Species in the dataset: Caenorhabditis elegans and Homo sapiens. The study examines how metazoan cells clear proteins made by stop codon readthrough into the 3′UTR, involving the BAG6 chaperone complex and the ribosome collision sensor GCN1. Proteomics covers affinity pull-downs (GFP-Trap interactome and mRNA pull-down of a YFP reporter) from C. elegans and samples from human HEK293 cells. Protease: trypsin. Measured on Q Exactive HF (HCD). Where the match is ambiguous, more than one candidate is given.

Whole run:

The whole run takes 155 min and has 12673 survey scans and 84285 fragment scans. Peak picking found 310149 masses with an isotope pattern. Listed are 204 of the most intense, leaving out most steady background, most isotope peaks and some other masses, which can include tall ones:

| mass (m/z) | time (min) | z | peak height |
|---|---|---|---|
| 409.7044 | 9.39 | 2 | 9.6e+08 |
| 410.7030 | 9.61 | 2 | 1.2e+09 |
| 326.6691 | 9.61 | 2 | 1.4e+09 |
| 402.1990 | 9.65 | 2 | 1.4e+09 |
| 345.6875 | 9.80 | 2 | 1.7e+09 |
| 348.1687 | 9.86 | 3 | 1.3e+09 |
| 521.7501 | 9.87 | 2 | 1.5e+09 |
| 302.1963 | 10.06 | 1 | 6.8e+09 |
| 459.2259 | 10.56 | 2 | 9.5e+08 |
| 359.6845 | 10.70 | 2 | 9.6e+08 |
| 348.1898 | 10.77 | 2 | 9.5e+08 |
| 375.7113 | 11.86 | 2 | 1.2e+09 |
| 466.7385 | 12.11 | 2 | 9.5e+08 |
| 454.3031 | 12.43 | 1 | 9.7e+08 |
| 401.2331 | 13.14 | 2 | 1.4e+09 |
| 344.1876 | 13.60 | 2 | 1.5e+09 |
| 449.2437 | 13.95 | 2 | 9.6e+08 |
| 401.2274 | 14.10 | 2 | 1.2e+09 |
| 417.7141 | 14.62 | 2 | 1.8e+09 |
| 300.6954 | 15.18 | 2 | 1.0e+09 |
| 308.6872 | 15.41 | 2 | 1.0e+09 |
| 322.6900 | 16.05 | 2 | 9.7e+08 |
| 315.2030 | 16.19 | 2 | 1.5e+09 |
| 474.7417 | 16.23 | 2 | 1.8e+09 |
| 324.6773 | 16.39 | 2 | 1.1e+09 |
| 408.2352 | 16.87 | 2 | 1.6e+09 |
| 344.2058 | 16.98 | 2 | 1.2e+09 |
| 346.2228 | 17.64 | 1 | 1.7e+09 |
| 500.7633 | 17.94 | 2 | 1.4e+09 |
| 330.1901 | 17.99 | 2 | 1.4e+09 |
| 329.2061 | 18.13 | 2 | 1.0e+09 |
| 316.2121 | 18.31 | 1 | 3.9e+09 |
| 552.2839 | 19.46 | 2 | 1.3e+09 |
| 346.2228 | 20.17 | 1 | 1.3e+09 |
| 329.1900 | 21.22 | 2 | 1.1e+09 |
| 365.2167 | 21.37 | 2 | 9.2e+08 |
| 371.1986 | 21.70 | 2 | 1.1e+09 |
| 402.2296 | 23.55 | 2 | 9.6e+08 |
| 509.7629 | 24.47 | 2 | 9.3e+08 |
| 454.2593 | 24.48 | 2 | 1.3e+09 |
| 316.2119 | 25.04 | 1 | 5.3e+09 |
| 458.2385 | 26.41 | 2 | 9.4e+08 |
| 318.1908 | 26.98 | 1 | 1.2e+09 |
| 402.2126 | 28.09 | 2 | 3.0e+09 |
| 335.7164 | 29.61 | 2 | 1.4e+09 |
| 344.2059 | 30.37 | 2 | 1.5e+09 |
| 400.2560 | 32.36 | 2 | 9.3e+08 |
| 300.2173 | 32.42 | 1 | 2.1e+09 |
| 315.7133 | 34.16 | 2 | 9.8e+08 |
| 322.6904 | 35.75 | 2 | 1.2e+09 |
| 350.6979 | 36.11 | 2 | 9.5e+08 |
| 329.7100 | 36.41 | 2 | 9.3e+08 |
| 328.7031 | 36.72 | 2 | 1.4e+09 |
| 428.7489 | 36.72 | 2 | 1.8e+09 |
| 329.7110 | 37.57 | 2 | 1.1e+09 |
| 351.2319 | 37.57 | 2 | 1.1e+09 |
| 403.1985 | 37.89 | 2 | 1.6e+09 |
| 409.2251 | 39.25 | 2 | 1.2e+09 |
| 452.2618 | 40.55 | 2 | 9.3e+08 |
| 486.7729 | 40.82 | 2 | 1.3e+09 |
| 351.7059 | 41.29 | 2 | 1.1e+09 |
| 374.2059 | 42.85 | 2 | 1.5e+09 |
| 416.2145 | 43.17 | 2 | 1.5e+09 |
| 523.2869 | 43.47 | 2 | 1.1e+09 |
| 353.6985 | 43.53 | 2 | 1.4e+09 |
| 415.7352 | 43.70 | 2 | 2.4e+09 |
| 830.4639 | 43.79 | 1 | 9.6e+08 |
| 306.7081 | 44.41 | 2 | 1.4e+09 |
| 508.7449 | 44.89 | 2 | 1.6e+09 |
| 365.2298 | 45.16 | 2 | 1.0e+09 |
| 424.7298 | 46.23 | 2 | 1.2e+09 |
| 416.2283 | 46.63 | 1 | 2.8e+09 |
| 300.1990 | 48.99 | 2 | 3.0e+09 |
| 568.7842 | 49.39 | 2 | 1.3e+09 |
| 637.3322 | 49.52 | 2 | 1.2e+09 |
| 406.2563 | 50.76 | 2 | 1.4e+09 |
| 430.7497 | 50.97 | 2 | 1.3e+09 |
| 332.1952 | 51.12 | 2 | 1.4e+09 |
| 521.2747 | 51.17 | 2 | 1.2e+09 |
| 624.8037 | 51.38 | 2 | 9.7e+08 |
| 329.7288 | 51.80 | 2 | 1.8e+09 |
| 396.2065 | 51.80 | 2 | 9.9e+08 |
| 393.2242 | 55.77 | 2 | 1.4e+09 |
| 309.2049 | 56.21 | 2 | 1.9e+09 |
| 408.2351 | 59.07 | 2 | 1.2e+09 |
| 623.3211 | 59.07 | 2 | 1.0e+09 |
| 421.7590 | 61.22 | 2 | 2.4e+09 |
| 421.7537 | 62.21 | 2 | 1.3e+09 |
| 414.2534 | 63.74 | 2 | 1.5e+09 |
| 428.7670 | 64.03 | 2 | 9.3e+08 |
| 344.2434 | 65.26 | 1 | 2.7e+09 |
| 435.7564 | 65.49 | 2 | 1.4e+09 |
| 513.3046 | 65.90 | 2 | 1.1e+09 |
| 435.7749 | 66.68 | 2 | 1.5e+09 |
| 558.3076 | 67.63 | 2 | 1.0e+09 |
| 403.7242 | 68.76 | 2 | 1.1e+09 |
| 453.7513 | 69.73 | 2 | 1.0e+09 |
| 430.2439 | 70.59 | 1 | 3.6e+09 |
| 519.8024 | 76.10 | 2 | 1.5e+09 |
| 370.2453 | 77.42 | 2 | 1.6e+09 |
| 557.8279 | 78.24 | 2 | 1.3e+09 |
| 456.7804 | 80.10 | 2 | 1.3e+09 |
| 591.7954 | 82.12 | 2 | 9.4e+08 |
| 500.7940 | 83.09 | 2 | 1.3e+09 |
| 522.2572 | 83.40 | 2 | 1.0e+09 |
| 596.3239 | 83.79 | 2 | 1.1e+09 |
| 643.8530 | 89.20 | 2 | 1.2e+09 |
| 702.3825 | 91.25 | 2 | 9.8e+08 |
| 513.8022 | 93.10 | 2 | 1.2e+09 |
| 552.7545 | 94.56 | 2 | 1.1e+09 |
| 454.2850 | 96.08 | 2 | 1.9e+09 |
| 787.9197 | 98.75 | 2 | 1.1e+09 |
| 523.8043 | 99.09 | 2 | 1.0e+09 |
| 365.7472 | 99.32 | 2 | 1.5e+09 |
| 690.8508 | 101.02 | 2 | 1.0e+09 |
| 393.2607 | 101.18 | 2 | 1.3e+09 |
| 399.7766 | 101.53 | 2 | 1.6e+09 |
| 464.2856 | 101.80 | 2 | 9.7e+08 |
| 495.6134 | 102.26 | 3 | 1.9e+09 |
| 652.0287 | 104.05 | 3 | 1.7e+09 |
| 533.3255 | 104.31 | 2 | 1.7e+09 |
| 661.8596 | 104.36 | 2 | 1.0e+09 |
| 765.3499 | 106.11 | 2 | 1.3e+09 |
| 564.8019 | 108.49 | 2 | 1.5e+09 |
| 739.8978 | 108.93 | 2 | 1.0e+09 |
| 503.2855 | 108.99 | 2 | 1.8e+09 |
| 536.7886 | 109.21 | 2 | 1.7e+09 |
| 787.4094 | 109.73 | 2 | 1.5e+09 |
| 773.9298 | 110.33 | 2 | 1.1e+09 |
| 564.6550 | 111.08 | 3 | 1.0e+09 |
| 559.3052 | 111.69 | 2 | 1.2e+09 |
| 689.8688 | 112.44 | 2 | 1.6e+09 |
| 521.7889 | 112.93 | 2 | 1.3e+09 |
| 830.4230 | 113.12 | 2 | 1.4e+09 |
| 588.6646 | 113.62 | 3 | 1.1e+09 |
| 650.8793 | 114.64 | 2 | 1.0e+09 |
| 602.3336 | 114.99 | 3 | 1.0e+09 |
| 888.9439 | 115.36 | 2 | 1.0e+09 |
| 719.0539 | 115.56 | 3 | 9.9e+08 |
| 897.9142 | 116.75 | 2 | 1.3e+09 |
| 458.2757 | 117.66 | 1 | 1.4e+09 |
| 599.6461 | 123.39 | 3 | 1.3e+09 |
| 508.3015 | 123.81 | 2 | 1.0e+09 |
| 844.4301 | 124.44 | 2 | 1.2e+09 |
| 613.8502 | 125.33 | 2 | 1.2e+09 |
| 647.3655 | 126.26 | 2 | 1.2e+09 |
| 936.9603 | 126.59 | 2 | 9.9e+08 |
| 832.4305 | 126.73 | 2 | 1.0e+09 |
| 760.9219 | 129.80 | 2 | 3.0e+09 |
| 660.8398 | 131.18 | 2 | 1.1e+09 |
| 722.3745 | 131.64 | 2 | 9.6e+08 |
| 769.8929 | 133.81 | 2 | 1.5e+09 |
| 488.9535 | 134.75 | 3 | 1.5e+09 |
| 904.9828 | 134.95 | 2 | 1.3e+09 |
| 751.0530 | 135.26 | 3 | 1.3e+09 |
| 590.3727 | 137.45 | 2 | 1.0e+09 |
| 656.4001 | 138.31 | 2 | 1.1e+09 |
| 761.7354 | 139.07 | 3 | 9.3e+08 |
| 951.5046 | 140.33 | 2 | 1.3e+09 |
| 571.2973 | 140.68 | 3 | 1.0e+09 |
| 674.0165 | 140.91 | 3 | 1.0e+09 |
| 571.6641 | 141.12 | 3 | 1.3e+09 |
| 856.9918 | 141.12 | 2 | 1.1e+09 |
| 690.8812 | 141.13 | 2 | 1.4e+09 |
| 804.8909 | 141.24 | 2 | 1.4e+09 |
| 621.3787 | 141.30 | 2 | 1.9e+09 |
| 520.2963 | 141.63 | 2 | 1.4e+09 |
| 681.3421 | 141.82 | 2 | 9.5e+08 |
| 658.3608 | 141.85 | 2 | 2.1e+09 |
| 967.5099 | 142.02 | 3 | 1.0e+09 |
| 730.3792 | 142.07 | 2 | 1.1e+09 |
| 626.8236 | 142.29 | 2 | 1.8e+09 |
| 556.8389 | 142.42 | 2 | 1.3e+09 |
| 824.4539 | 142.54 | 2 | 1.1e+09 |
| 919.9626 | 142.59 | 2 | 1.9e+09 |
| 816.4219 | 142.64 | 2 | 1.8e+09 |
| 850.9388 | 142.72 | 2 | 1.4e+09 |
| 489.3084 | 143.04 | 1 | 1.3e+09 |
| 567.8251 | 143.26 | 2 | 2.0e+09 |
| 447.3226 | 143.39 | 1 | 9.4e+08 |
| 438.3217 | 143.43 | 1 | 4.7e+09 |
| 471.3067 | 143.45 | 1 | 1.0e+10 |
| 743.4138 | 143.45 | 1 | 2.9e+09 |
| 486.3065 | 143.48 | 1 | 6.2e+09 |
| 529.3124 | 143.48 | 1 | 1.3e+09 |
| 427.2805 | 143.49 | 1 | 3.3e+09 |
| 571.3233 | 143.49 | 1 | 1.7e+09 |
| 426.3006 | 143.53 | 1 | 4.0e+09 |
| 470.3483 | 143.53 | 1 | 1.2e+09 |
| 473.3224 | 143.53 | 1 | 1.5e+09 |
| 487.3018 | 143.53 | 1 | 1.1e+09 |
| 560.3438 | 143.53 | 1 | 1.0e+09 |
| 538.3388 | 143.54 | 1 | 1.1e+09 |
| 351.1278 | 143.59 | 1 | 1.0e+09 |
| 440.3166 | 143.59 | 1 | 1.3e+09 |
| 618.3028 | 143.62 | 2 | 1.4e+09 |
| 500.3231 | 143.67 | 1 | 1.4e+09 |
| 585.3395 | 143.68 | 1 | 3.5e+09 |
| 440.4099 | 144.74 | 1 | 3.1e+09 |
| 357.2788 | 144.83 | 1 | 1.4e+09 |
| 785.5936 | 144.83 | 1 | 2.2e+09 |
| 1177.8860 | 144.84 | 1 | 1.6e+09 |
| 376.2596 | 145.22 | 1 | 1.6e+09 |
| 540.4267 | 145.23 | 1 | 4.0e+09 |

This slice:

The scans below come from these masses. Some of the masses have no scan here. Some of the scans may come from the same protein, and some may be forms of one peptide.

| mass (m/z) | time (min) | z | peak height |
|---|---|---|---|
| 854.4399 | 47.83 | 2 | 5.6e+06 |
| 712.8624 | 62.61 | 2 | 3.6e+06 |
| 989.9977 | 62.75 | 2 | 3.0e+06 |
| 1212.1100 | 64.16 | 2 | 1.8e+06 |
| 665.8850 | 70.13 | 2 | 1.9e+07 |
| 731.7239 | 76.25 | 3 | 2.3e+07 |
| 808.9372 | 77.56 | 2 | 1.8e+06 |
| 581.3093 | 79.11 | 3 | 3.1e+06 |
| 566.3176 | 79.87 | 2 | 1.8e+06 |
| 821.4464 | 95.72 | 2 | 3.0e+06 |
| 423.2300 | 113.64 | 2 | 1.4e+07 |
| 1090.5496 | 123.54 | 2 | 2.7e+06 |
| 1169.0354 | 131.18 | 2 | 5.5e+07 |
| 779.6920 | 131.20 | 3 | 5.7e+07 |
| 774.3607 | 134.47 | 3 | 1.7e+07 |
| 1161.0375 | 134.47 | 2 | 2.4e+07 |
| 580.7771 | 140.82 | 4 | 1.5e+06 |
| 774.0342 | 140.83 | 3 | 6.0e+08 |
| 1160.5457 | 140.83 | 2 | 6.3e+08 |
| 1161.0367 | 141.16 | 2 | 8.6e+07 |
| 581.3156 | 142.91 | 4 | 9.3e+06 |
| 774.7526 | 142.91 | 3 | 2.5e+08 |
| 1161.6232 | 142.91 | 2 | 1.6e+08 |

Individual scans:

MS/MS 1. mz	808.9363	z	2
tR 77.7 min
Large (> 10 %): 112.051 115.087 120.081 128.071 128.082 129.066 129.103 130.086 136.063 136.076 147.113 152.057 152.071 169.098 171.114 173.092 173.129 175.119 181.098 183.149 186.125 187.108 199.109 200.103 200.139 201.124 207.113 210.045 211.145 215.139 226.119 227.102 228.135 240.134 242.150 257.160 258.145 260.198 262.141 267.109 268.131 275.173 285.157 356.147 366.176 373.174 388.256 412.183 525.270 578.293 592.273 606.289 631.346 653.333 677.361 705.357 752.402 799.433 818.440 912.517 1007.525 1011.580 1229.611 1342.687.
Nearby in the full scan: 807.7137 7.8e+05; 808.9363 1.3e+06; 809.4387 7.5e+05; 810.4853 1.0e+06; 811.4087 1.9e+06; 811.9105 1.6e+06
What each peak is:
| m/z | ion |
|---|---|
| 129.066 | int(AG) |
| 129.103 | y1-H2O+ |
| 130.086 | y1-NH3+ |
| 147.113 | y1+ |
| 169.098 | int(PA) |
| 183.149 | a2+ |
| 199.109 | int(PE-CO) |
| 211.145 | b2+ |
| 226.119 | int(PAG) |
| 227.102 | int(PE) |
| 242.150 | int(LQ) |
| 257.160 | y2-H2O+ |
| 258.145 | y2-NH3+ |
| 267.109 | int(EH) |
| 275.173 | y2+ |
| 356.147 | int(PEE) |
| 366.176 | int(EHV) |
| 388.256 | y3+ |
| 412.183 | int(PAGGE) |
| 525.270 | int(PAGGEL) |
| 578.293 | a5+ |
| 592.273 | int(PEEHV) |
| 606.289 | b5+ |
| 631.346 | y6+ |
| 677.361 | a6+ |
| 705.357 | b6+ |
| 752.402 | y14++ |
| 799.433 | y8+ |
| 818.440 | b7+ |
| 912.517 | y9+ |
| 1011.580 | y10+ |
| 1229.611 | b12+ |
| 1342.687 | b13+ |
ID: LPEEHVIPAGGELQK
Assignment confidence: 99%

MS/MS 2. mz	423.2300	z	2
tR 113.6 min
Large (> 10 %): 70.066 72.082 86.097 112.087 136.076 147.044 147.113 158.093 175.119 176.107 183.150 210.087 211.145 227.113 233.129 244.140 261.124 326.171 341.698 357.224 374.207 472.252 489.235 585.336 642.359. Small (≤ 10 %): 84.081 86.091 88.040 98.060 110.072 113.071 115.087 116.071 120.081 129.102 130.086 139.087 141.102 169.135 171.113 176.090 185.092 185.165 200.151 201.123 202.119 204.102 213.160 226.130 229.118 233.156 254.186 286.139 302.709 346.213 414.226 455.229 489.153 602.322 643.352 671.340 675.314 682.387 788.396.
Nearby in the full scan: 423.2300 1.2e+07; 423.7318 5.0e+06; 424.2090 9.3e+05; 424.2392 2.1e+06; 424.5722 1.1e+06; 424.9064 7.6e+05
What each peak is:
| m/z | ion |
|---|---|
| 70.066 | P immonium |
| 86.097 | L/I immonium |
| 112.087 | R-NH3 immonium |
| 136.076 | Y immonium |
| 158.093 | y1-NH3+ |
| 175.119 | y1+ |
| 183.150 | int(PL-CO) |
| 211.145 | int(PL) |
| 233.129 | a2+ |
| 261.124 | b2+ |
| 341.698 | y6++ |
| 346.213 | a3+ |
| 374.207 | b3+ |
| 414.226 | parent-H2O++ |
| 455.229 | y4-NH3+ |
| 472.252 | y4+ |
| 585.336 | y5+ |
| 671.340 | b6+ |
| 682.387 | y6+ |
ID: YPLEPAR
Assignment confidence: 80%

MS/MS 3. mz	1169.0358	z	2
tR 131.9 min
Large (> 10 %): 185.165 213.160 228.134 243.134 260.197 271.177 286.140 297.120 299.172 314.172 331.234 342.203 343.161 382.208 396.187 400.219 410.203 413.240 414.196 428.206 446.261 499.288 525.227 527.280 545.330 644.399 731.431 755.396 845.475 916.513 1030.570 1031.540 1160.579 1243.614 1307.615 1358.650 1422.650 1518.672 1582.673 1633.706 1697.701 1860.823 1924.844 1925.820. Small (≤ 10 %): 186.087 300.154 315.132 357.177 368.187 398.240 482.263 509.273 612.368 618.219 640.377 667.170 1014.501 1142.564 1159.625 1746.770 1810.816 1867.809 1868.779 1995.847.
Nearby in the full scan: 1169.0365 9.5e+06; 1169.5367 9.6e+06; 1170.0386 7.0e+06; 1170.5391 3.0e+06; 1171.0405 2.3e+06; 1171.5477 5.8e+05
What each peak is:
| m/z | ion |
|---|---|
| 185.165 | a2+ |
| 186.087 | int(AN) |
| 213.160 | b2+ |
| 228.134 | int(GGL) |
| 243.134 | int(LE) |
| 260.197 | y2+ |
| 286.140 | int(GLD) |
| 299.172 | int(AGGL) |
| 300.154 | int(DAL) |
| 314.172 | int(LEA) |
| 315.132 | int(EAGG) |
| 331.234 | y3+ |
| 342.203 | b3+ |
| 343.161 | int(GGLD) |
| 400.219 | int(NSVV) |
| 413.240 | b4+ |
| 446.261 | y4+ |
| 499.288 | a6+ |
| 509.273 | b6-H2O+ |
| 527.280 | b6+ |
| 545.330 | y5+ |
| 644.399 | y6+ |
| 731.431 | y7+ |
| 755.396 | b8+ |
| 845.475 | y8+ |
| 916.513 | y9+ |
| 1031.540 | y10+ |
| 1142.564 | y11-H2O+ |
| 1160.579 | y11+ |
| 1243.614 | y12-CH4SO+ |
| 1307.615 | y12+ |
| 1358.650 | y13-CH4SO+ |
| 1422.650 | y13+ |
| 1518.672 | y14-CH4SO+ |
| 1582.673 | y14+ |
| 1633.706 | y15-CH4SO+ |
| 1697.701 | y15+ |
| 1860.823 | y18-CH4SO+ |
| 1867.809 | y17+ |
| 1924.844 | y18+ |
ID: VLEAGGLDC[+57.0215]DM[+15.9949]EN[+0.9840]ANSVVDALK
Assignment confidence: 99%

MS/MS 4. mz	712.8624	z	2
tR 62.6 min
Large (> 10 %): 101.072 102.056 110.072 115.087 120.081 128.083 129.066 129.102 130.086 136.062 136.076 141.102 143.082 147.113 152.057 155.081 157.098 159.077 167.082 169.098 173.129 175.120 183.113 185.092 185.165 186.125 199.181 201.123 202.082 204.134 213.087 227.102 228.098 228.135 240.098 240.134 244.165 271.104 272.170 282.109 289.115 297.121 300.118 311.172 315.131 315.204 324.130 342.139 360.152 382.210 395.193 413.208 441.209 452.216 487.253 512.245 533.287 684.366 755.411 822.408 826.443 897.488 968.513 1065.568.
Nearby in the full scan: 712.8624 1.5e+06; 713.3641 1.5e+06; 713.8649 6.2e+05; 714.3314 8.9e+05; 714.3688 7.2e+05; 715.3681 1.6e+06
What each peak is:
| m/z | ion |
|---|---|
| 129.102 | y1-H2O+ |
| 130.086 | y1-NH3+ |
| 147.113 | y1+ |
| 202.082 | b3+ |
| 240.134 | int(APA) |
| 244.165 | y2+ |
| 271.104 | b4-H2O+ |
| 289.115 | b4+ |
| 311.172 | int(APAA) |
| 315.204 | y3+ |
| 342.139 | b5-H2O+ |
| 360.152 | b5+ |
| 382.210 | int(PAAAA) |
| 441.209 | int(PSGGAA) |
| 533.287 | y13++ |
| 684.366 | y8+ |
| 755.411 | y9+ |
| 826.443 | y10+ |
| 897.488 | y11+ |
| 968.513 | y12+ |
| 1065.568 | y13+ |
ID: SGGSAPAAAAPSGGAAPK
Assignment confidence: 99%

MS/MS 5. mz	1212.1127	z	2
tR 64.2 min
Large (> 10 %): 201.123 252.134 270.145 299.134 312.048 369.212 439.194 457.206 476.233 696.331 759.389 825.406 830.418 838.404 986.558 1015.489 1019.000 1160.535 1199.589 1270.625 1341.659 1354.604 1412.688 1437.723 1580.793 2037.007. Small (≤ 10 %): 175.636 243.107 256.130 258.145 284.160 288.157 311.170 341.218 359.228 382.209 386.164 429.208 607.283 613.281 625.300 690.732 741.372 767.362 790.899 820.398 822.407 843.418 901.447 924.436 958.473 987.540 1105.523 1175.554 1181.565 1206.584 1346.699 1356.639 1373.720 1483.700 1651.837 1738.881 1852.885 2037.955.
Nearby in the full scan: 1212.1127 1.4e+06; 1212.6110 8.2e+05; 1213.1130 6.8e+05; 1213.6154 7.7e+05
What each peak is:
| m/z | ion |
|---|---|
| 201.123 | b2+ |
| 256.130 | int(SAP) |
| 258.145 | y2-H2O+ |
| 270.145 | b3-H2O+ |
| 284.160 | int(PK[+58.0055]) |
| 288.157 | b3+ |
| 299.134 | int(PSGG) |
| 311.170 | int(APAA) |
| 369.212 | b4-H2O+ |
| 382.209 | int(PAAAA) |
| 386.164 | int(PSGGS) |
| 457.206 | int(PSGGSA) |
| 476.233 | y4+ |
| 613.281 | int(PK[+58.0055]AEE) |
| 741.372 | y6-H2O+ |
| 759.389 | y6+ |
| 790.899 | y17++ |
| 825.406 | b10-H2O+ |
| 830.418 | y7+ |
| 843.418 | b10+ |
| 901.447 | y8+ |
| 958.473 | y9+ |
| 1015.489 | y10+ |
| 1019.000 | y23++ |
| 1181.565 | y12-H2O+ |
| 1199.589 | y12+ |
| 1270.625 | y13+ |
| 1341.659 | y14+ |
| 1412.688 | y15+ |
| 1580.793 | y17+ |
| 1651.837 | y18+ |
| 1738.881 | y19+ |
| 1852.885 | y21+ |
| 2037.007 | y23+ |
ID: LSSVPSGGSAPAAAAPSGGAAPK[+58.0055]AEEK
Assignment confidence: 75%

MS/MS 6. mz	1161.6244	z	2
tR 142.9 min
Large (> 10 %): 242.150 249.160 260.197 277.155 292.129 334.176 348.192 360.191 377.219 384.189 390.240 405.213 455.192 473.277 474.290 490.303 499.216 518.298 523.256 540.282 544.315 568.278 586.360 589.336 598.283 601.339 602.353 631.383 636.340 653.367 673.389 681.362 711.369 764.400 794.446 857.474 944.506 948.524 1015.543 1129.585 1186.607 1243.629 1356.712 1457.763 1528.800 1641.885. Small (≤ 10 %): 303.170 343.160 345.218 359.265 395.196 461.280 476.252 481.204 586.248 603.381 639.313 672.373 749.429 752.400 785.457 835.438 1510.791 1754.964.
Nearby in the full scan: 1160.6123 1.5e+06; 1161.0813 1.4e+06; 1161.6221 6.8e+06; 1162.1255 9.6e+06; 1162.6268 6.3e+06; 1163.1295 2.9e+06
What each peak is:
| m/z | ion |
|---|---|
| 242.150 | int(LGA) |
| 249.160 | a2+ |
| 260.197 | y2+ |
| 277.155 | b2+ |
| 292.129 | int(GAY) |
| 334.176 | b3+ |
| 343.160 | int(QDV) |
| 348.192 | int(AYL) |
| 359.265 | y3+ |
| 377.219 | a4+ |
| 384.189 | int(PSAQ) |
| 390.240 | int(YLL) |
| 405.213 | b4+ |
| 461.280 | int(AYLL) |
| 474.290 | y4+ |
| 499.216 | int(PSAQD) |
| 540.282 | a5+ |
| 568.278 | b5+ |
| 598.283 | int(PSAQDV) |
| 602.353 | y5+ |
| 653.367 | a6+ |
| 673.389 | y6+ |
| 681.362 | b6+ |
| 794.446 | b7+ |
| 857.474 | y8+ |
| 944.506 | y9+ |
| 948.524 | b9-H2O+ |
| 1015.543 | y10+ |
| 1129.585 | y11+ |
| 1186.607 | y12+ |
| 1243.629 | y13+ |
| 1356.712 | y14+ |
| 1457.763 | y15+ |
| 1510.791 | y16-H2O+ |
| 1528.800 | y16+ |
| 1641.885 | y17+ |
| 1754.964 | y18+ |
ID: YLGAYLLATLGGNASPSAQDVLK
Assignment confidence: 99%

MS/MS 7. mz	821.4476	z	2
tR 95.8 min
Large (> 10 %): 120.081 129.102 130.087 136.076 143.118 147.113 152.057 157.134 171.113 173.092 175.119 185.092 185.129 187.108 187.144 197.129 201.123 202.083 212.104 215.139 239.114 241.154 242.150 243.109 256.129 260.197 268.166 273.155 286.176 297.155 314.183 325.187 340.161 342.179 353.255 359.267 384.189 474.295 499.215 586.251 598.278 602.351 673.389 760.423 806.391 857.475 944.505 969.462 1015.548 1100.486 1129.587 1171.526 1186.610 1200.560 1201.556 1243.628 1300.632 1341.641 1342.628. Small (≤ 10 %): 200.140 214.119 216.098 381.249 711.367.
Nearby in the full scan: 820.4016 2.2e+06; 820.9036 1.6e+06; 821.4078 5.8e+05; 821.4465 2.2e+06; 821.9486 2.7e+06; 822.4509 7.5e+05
Compared with scan 6, the neutral mass is about 680.35 Da lighter. Recurring here: that scan's y5+, y6+, y8+, y9+, y10+, y11+, y12+ and y13+.
What each peak is:
| m/z | ion |
|---|---|
| 129.102 | y1-H2O+ |
| 130.087 | y1-NH3+ |
| 143.118 | int(LG-CO) |
| 147.113 | y1+ |
| 157.134 | a2+ |
| 171.113 | int(LG) |
| 173.092 | int(AT) |
| 185.092 | int(SP) |
| 185.129 | b2+ |
| 187.144 | int(TL-CO) |
| 197.129 | int(TL-H2O) |
| 215.139 | int(TL) |
| 243.109 | int(GNA) |
| 256.129 | int(ASP) |
| 260.197 | y2+ |
| 268.166 | b3-H2O+ |
| 286.176 | b3+ |
| 342.179 | int(LGGN) |
| 359.267 | y3+ |
| 381.249 | b4-H2O+ |
| 384.189 | int(PSAQ) |
| 474.295 | y4+ |
| 499.215 | int(PSAQD) |
| 602.351 | y5+ |
| 673.389 | y6+ |
| 760.423 | y7+ |
| 857.475 | y8+ |
| 944.505 | y9+ |
| 1015.548 | y10+ |
| 1129.587 | y11+ |
| 1186.610 | y12+ |
| 1243.628 | y13+ |
ID: LATLGGNASPSAQDVLK
Assignment confidence: 99%

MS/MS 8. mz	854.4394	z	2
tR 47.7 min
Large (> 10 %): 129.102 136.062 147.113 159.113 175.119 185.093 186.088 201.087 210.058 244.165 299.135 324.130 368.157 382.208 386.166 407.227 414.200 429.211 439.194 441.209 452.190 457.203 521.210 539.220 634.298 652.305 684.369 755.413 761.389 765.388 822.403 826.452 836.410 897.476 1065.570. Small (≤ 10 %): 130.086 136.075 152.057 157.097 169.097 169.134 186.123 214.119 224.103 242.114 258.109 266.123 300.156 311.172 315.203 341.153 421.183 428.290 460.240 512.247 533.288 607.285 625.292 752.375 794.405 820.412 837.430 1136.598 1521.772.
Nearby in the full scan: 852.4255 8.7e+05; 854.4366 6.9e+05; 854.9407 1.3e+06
Relative to scan 4, the neutral mass is about 283.15 Da heavier. Recurring here: that scan's y2+, y3+, y8+, y9+, y10+, y11+, y13+ and y13++.
What each peak is:
| m/z | ion |
|---|---|
| 129.102 | y1-H2O+ |
| 130.086 | y1-NH3+ |
| 147.113 | y1+ |
| 159.113 | a2+ |
| 169.097 | b2-H2O+ |
| 186.088 | int(GGA) |
| 214.119 | int(AAA) |
| 224.103 | int(PSG-H2O) |
| 242.114 | int(PSG) |
| 244.165 | y2+ |
| 299.135 | int(PSGG) |
| 311.172 | int(APAA) |
| 315.203 | y3+ |
| 382.208 | int(PAAAA) |
| 386.166 | int(PSGGS) |
| 441.209 | int(PSGGAA) |
| 457.203 | int(PSGGSA) |
| 533.288 | y13++ |
| 625.292 | b8-H2O+ |
| 684.369 | y8+ |
| 752.375 | y19-H2O++ |
| 755.413 | y9+ |
| 761.389 | y19++ |
| 826.452 | y10+ |
| 897.476 | y11+ |
| 1065.570 | y13+ |
| 1136.598 | y14+ |
| 1521.772 | y19+ |
ID: SVPSGGSAPAAAAPSGGAAPK
Assignment confidence: 99%

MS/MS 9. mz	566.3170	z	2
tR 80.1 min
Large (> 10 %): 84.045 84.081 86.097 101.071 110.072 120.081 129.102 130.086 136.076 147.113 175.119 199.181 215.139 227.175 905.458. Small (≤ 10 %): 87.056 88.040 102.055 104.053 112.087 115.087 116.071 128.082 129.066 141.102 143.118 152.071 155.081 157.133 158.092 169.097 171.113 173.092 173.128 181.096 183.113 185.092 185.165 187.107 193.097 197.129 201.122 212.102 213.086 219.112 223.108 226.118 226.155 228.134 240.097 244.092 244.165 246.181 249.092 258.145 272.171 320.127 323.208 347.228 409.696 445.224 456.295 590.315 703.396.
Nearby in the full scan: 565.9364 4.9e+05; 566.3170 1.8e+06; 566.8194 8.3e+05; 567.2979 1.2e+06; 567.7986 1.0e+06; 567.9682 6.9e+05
What each peak is:
| m/z | ion |
|---|---|
| 84.045 | E-H2O immonium |
| 84.081 | K-NH3 immonium |
| 86.097 | L/I immonium |
| 87.056 | N immonium |
| 88.040 | D immonium |
| 102.055 | E immonium |
| 129.102 | y1-H2O+ |
| 130.086 | y1-NH3+ |
| 147.113 | y1+ |
| 199.181 | a2+ |
| 227.175 | b2+ |
| 347.228 | y3+ |
| 590.315 | y5+ |
| 703.396 | y6+ |
| 905.458 | y8+ |
ID: LISDINESLK
Assignment confidence: 99%

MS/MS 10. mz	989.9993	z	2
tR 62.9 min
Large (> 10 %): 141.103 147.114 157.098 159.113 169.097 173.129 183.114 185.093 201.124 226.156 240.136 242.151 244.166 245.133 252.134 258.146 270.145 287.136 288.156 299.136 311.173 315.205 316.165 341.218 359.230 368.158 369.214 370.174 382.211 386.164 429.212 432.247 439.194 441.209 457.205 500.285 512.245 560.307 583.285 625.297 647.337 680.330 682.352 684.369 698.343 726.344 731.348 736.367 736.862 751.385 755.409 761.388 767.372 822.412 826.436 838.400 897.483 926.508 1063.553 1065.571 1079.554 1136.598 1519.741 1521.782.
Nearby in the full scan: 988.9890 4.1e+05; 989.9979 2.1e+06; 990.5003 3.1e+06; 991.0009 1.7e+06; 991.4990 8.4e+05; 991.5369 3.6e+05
What each peak is:
| m/z | ion |
|---|---|
| 147.114 | y1+ |
| 157.098 | a2+ |
| 185.093 | b2+ |
| 240.136 | int(APA) |
| 258.146 | y2-H2O+ |
| 299.136 | b4+ |
| 311.173 | int(APAA) |
| 368.158 | b5-H2O+ |
| 370.174 | int(PSGGA) |
| 382.211 | int(PAAAA) |
| 386.164 | b5+ |
| 429.212 | a6+ |
| 439.194 | b6-H2O+ |
| 441.209 | int(PSGGAA) |
| 457.205 | b6+ |
| 625.297 | b8+ |
| 767.372 | b10+ |
| 826.436 | y8-NH3+ |
| 838.400 | b11+ |
ID: PSGGSAPAAAAPSGGAAPKAEEK
Assignment confidence: 90%

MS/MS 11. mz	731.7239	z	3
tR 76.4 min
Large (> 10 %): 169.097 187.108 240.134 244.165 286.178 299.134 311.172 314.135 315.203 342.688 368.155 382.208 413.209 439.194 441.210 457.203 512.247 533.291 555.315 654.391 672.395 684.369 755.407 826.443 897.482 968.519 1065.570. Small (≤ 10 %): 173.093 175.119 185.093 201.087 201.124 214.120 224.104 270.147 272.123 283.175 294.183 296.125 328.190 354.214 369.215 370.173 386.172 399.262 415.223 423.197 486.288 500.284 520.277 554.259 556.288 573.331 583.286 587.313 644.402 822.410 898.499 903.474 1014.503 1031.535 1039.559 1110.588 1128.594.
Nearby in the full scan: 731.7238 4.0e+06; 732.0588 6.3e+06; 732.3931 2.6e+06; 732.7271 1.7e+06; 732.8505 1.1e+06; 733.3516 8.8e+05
Compared with scan 8, this peptide measures about 485.29 Da heavier. The peaks in common include that scan's y2+, y3+, y8+, y9+, y10+, y11+, y13+ and y13++.
What each peak is:
| m/z | ion |
|---|---|
| 169.097 | int(AP) |
| 185.093 | int(PS) |
| 187.108 | int(SV) |
| 201.124 | int(LS) |
| 214.120 | int(AAA) |
| 240.134 | int(APA) |
| 244.165 | y2+ |
| 286.178 | b2+ |
| 299.134 | int(PSGG) |
| 311.172 | int(APAA) |
| 315.203 | y3+ |
| 328.190 | b6-NH3++ |
| 342.688 | y8++ |
| 369.215 | y4-NH3+ |
| 370.173 | int(PSGGA) |
| 382.208 | int(PAAAA) |
| 399.262 | b3+ |
| 441.210 | int(PSGGAA) |
| 457.203 | int(PSGGSA) |
| 486.288 | b4+ |
| 500.284 | y6+ |
| 520.277 | b11-H2O++ |
| 533.291 | y13++ |
| 555.315 | b5-H2O+ |
| 573.331 | b5+ |
| 587.313 | y7+ |
| 644.402 | a6+ |
| 654.391 | b6-H2O+ |
| 672.395 | b6+ |
| 684.369 | y8+ |
| 755.407 | y9+ |
| 826.443 | y10+ |
| 897.482 | y11+ |
| 968.519 | y12+ |
| 1065.570 | y13+ |
| 1110.588 | b12-H2O+ |
| 1128.594 | b12+ |
ID: VK[+58.0055]LSSVPSGGSAPAAAAPSGGAAPK
Assignment confidence: 75%

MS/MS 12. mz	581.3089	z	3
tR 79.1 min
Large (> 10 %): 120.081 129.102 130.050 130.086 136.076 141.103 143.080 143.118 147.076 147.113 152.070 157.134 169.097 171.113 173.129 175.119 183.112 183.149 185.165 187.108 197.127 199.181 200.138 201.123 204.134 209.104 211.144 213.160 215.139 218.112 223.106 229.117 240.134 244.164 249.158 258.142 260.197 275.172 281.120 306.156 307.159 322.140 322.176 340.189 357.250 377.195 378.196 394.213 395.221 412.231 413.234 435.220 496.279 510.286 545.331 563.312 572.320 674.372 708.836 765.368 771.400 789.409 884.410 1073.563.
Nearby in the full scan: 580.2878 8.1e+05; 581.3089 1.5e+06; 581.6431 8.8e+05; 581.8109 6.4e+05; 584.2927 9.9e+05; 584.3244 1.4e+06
What each peak is:
| m/z | ion |
|---|---|
| 129.102 | y1-H2O+ |
| 130.086 | y1-NH3+ |
| 147.113 | y1+ |
| 185.165 | a2+ |
| 213.160 | b2+ |
| 258.142 | y2-H2O+ |
| 545.331 | y4+ |
| 674.372 | y5+ |
| 708.836 | y12++ |
| 765.368 | y13++ |
| 771.400 | y6-H2O+ |
| 789.409 | y6+ |
| 1073.563 | y9+ |
ID: IVIDNNGNIDELREK
Assignment confidence: 99%

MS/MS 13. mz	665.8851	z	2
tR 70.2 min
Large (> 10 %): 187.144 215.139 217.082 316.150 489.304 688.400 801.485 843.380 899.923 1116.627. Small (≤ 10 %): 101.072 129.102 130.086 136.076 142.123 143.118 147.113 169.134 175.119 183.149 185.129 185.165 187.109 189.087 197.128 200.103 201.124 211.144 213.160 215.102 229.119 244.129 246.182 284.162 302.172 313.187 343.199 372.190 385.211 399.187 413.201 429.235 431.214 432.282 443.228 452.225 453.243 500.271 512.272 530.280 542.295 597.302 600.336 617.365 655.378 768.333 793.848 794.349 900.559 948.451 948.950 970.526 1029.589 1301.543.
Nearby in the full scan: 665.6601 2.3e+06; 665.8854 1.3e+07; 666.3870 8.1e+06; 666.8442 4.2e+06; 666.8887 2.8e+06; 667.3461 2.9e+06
What each peak is:
| m/z | ion |
|---|---|
| 101.072 | Q immonium |
| 129.102 | y1-H2O+ |
| 130.086 | y1-NH3+ |
| 147.113 | y1+ |
| 185.129 | int(IA) |
| 185.165 | int(VI-CO) |
| 187.144 | a2+ |
| 189.087 | int(SE-CO) |
| 197.128 | b2-H2O+ |
| 200.103 | int(AQ) |
| 201.124 | int(IS) |
| 213.160 | int(VI) |
| 215.139 | b2+ |
| 217.082 | int(SE) |
| 229.119 | int(EV) |
| 244.129 | int(GK[+58.0055]) |
| 246.182 | y2+ |
| 284.162 | b3-H2O+ |
| 302.172 | b3+ |
| 313.187 | int(IAQ) |
| 316.150 | int(SEV) |
| 343.199 | int(GK[+58.0055]V) |
| 372.190 | int(QGK[+58.0055]) |
| 413.201 | b4-H2O+ |
| 429.235 | int(ISEV) |
| 431.214 | b4+ |
| 432.282 | y3+ |
| 443.228 | int(AQGK[+58.0055]) |
| 489.304 | y4+ |
| 512.272 | b5-H2O+ |
| 530.280 | b5+ |
| 600.336 | y5-NH3+ |
| 617.365 | y5+ |
| 688.400 | y6+ |
| 801.485 | y7+ |
| 900.559 | y8+ |
| 1029.589 | y9+ |
| 1116.627 | y10+ |
ID: TISEVIAQGK[+58.0055]VK
Assignment confidence: 75%

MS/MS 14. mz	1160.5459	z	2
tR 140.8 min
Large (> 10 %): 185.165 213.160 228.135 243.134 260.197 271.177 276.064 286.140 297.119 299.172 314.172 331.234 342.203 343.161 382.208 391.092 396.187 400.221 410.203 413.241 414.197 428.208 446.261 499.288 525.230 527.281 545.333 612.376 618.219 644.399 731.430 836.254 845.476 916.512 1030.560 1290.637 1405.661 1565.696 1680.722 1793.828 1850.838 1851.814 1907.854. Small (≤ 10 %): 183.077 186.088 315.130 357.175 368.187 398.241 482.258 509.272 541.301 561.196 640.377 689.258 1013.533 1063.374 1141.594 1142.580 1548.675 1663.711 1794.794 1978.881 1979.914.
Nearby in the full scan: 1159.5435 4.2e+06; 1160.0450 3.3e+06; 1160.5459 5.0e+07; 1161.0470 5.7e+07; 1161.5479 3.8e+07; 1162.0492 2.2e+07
Against scan 3, the neutral mass is about 16.98 Da lighter. The peaks in common include scan 3's y2+, y3+, y4+, y5+, y6+, y7+, y8+ and y9+. Moved by the same mass: that scan's y12+ to 1290.637, y13+ to 1405.661, y14+ to 1565.696, y15+ to 1680.722, y17+ to 1850.838.
What each peak is:
| m/z | ion |
|---|---|
| 185.165 | a2+ |
| 186.088 | int(NA) |
| 213.160 | b2+ |
| 228.135 | int(GGL) |
| 243.134 | int(LE) |
| 260.197 | y2+ |
| 276.064 | int(DC[+57.0215]) |
| 286.140 | int(GLD) |
| 297.119 | int(ENA-H2O) |
| 299.172 | int(AGGL) |
| 314.172 | int(LEA) |
| 315.130 | int(ENA) |
| 331.234 | y3+ |
| 342.203 | b3+ |
| 343.161 | int(GGLD) |
| 391.092 | int(DC[+57.0215]D) |
| 400.221 | int(NSVV) |
| 413.241 | b4+ |
| 446.261 | y4+ |
| 499.288 | a6+ |
| 509.272 | b6-H2O+ |
| 527.281 | b6+ |
| 545.333 | y5+ |
| 644.399 | y6+ |
| 731.430 | y7+ |
| 845.476 | y8+ |
| 916.512 | y9+ |
| 1013.533 | y10-NH3+ |
| 1030.560 | y10+ |
| 1141.594 | y11-H2O+ |
| 1142.580 | y11-NH3+ |
| 1290.637 | y12+ |
| 1405.661 | y13+ |
| 1548.675 | y14-NH3+ |
| 1565.696 | y14+ |
| 1663.711 | y15-NH3+ |
| 1680.722 | y15+ |
| 1793.828 | y16+ |
| 1850.838 | y17+ |
| 1907.854 | y18+ |
| 1978.881 | y19+ |
ID: VLEAGGLDC[+57.0215]DMENANSVVDALK
Assignment confidence: 99%

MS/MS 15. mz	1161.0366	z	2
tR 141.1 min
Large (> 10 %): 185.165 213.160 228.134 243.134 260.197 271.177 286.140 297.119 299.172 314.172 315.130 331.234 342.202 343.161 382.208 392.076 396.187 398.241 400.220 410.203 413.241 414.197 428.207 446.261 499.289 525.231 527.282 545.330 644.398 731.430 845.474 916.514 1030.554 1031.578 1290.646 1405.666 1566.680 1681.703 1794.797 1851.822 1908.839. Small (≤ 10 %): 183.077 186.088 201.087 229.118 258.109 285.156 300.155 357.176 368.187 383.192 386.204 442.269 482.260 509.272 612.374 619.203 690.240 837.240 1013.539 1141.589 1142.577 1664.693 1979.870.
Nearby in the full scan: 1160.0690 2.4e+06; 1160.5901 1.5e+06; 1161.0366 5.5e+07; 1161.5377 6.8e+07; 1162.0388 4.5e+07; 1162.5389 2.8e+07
What each peak is: nothing assigned
ID: no peptide assigned

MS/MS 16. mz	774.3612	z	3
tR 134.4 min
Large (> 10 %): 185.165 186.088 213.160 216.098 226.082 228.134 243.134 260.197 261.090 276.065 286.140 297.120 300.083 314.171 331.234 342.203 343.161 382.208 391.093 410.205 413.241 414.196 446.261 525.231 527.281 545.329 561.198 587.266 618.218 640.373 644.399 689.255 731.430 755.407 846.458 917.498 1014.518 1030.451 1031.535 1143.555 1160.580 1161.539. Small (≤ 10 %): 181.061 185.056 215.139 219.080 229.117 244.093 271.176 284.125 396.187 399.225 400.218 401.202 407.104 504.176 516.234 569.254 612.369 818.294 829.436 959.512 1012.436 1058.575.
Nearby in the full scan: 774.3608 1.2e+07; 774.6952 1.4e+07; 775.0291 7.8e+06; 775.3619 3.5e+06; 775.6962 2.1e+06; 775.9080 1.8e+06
Against scan 14, the neutral mass is about 0.98 Da heavier. The peaks in common include that scan's b4+, b6+, y2+, y3+, y4+, y5+, y6+ and y7+. Shifted by that mass: that scan's y8+ to 846.458, y9+ to 917.498, y10+ to 1031.535.
What each peak is:
| m/z | ion |
|---|---|
| 185.165 | a2+ |
| 186.088 | int(NA) |
| 213.160 | b2+ |
| 215.139 | int(LE-CO) |
| 216.098 | int(EN-CO) |
| 226.082 | int(EN-H2O) |
| 228.134 | int(GGL) |
| 229.117 | int(LD) |
| 243.134 | int(LE) |
| 244.093 | int(EN) |
| 260.197 | y2+ |
| 261.090 | int(ME) |
| 276.065 | int(DC[+57.0215]) |
| 286.140 | int(GLD) |
| 314.171 | int(LEA) |
| 331.234 | y3+ |
| 342.203 | b3+ |
| 343.161 | int(GGLD) |
| 391.093 | int(DC[+57.0215]D) |
| 399.225 | int(VDAL) |
| 401.202 | int(N[+0.9840]SVV) |
| 407.104 | int(C[+57.0215]DM) |
| 413.241 | b4+ |
| 446.261 | y4+ |
| 504.176 | int(LDC[+57.0215]D) |
| 527.281 | b6+ |
| 545.329 | y5+ |
| 612.369 | a7+ |
| 640.373 | b7+ |
| 644.399 | y6+ |
| 731.430 | y7+ |
| 829.436 | y8-NH3+ |
| 846.458 | y8+ |
| 917.498 | y9+ |
| 1012.436 | b10-H2O+ |
| 1014.518 | y10-NH3+ |
| 1030.451 | b10+ |
| 1031.535 | y10+ |
| 1143.555 | y11-NH3+ |
| 1160.580 | y11+ |
ID: VLEAGGLDC[+57.0215]DMENAN[+0.9840]SVVDALK
Assignment confidence: 99%

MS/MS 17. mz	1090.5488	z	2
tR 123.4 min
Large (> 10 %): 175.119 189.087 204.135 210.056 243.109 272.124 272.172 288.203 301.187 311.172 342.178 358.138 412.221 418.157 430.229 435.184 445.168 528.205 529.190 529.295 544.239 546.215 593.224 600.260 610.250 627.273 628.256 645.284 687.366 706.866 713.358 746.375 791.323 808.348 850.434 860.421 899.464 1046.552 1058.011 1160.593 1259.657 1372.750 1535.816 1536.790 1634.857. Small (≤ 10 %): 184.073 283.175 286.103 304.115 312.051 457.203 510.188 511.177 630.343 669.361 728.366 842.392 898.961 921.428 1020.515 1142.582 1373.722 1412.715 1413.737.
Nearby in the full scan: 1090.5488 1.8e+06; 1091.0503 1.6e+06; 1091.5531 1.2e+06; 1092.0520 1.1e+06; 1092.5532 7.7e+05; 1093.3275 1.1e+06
What each peak is:
| m/z | ion |
|---|---|
| 189.087 | b2+ |
| 204.135 | y2+ |
| 243.109 | int(NQ) |
| 283.175 | y3-H2O+ |
| 286.103 | b3-H2O+ |
| 301.187 | y3+ |
| 304.115 | b3+ |
| 311.172 | int(VNP) |
| 342.178 | int(NQV) |
| 358.138 | int(DNQ) |
| 412.221 | y4-H2O+ |
| 418.157 | b4+ |
| 430.229 | y4+ |
| 445.168 | int(SDNQ) |
| 457.203 | int(DNQV) |
| 528.205 | b5-H2O+ |
| 529.190 | b5-NH3+ |
| 529.295 | y5+ |
| 546.215 | b5+ |
| 627.273 | b6-H2O+ |
| 628.256 | b6-NH3+ |
| 630.343 | y6+ |
| 645.284 | b6+ |
| 669.361 | y7-H2O+ |
| 687.366 | y7+ |
| 791.323 | b7-NH3+ |
| 808.348 | b7+ |
| 850.434 | y8+ |
| 921.428 | b8+ |
| 1020.515 | b9+ |
| 1046.552 | y10+ |
| 1142.582 | y11-H2O+ |
| 1160.593 | y11+ |
| 1259.657 | y12+ |
| 1372.750 | y13+ |
| 1535.816 | y14+ |
| 1634.857 | y15+ |
ID: TSDNQVYLVNPVYGTVEPGK
Assignment confidence: 99%

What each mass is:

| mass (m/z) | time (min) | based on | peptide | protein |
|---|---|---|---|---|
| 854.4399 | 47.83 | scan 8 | SVPSGGSAPAAAAPSGGAAPK | rplp-2.1 |
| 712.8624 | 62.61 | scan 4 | SGGSAPAAAAPSGGAAPK | rplp-2.1 |
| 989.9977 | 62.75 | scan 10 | PSGGSAPAAAAPSGGAAPKAEEK | rplp-2.1 |
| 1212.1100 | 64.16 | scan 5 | LSSVPSGGSAPAAAAPSGGAAPK[+58.0055]AEEK (uncertain) | rplp-2.1, if the peptide is right |
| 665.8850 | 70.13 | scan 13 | TISEVIAQGK[+58.0055]VK (uncertain) | rplp-2.1, if the peptide is right |
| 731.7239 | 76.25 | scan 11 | VK[+58.0055]LSSVPSGGSAPAAAAPSGGAAPK (uncertain) | rplp-2.1, if the peptide is right |
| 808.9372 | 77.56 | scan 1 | LPEEHVIPAGGELQK | tex-2 |
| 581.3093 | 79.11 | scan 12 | IVIDNNGNIDELREK | T05G5.5 |
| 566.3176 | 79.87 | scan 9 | LISDINESLK | zfr-1 |
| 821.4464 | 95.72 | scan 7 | LATLGGNASPSAQDVLK | rplp-2.1 |
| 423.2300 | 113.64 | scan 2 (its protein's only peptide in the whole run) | YPLEPAR (uncertain) | DCHS1, if the peptide is right (rests on one peptide) |
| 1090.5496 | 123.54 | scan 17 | TSDNQVYLVNPVYGTVEPGK | Major sperm protein (O76719) |
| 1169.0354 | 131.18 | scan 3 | VLEAGGLDC[+57.0215]DM[+15.9949]EN[+0.9840]ANSVVDALK | rplp-2.1 |
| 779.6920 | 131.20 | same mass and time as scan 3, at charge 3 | VLEAGGLDC[+57.0215]DM[+15.9949]EN[+0.9840]ANSVVDALK | rplp-2.1 |
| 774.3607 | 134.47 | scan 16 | VLEAGGLDC[+57.0215]DMENAN[+0.9840]SVVDALK | rplp-2.1 |
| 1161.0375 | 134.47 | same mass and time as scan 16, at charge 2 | VLEAGGLDC[+57.0215]DMENAN[+0.9840]SVVDALK | rplp-2.1 |
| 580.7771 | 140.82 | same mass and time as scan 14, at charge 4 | VLEAGGLDC[+57.0215]DMENANSVVDALK | rplp-2.1 |
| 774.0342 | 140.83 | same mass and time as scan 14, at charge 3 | VLEAGGLDC[+57.0215]DMENANSVVDALK | rplp-2.1 |
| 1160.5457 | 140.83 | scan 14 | VLEAGGLDC[+57.0215]DMENANSVVDALK | rplp-2.1 |
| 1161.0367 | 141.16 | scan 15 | unknown | - |
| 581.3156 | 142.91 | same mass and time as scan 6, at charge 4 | YLGAYLLATLGGNASPSAQDVLK | rplp-2.1 |
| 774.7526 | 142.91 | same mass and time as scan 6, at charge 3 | YLGAYLLATLGGNASPSAQDVLK | rplp-2.1 |
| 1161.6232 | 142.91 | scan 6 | YLGAYLLATLGGNASPSAQDVLK | rplp-2.1 |

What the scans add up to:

- Scans 3, 4, 6, 7, 8, 10, 14 and 16: 6 peptides of Large ribosomal subunit protein P2 (rplp-2.1, O01504). These scans cover residues 3-47 and 64-88 of its 107 residues. Scans 5, 11 and 13 may belong here too.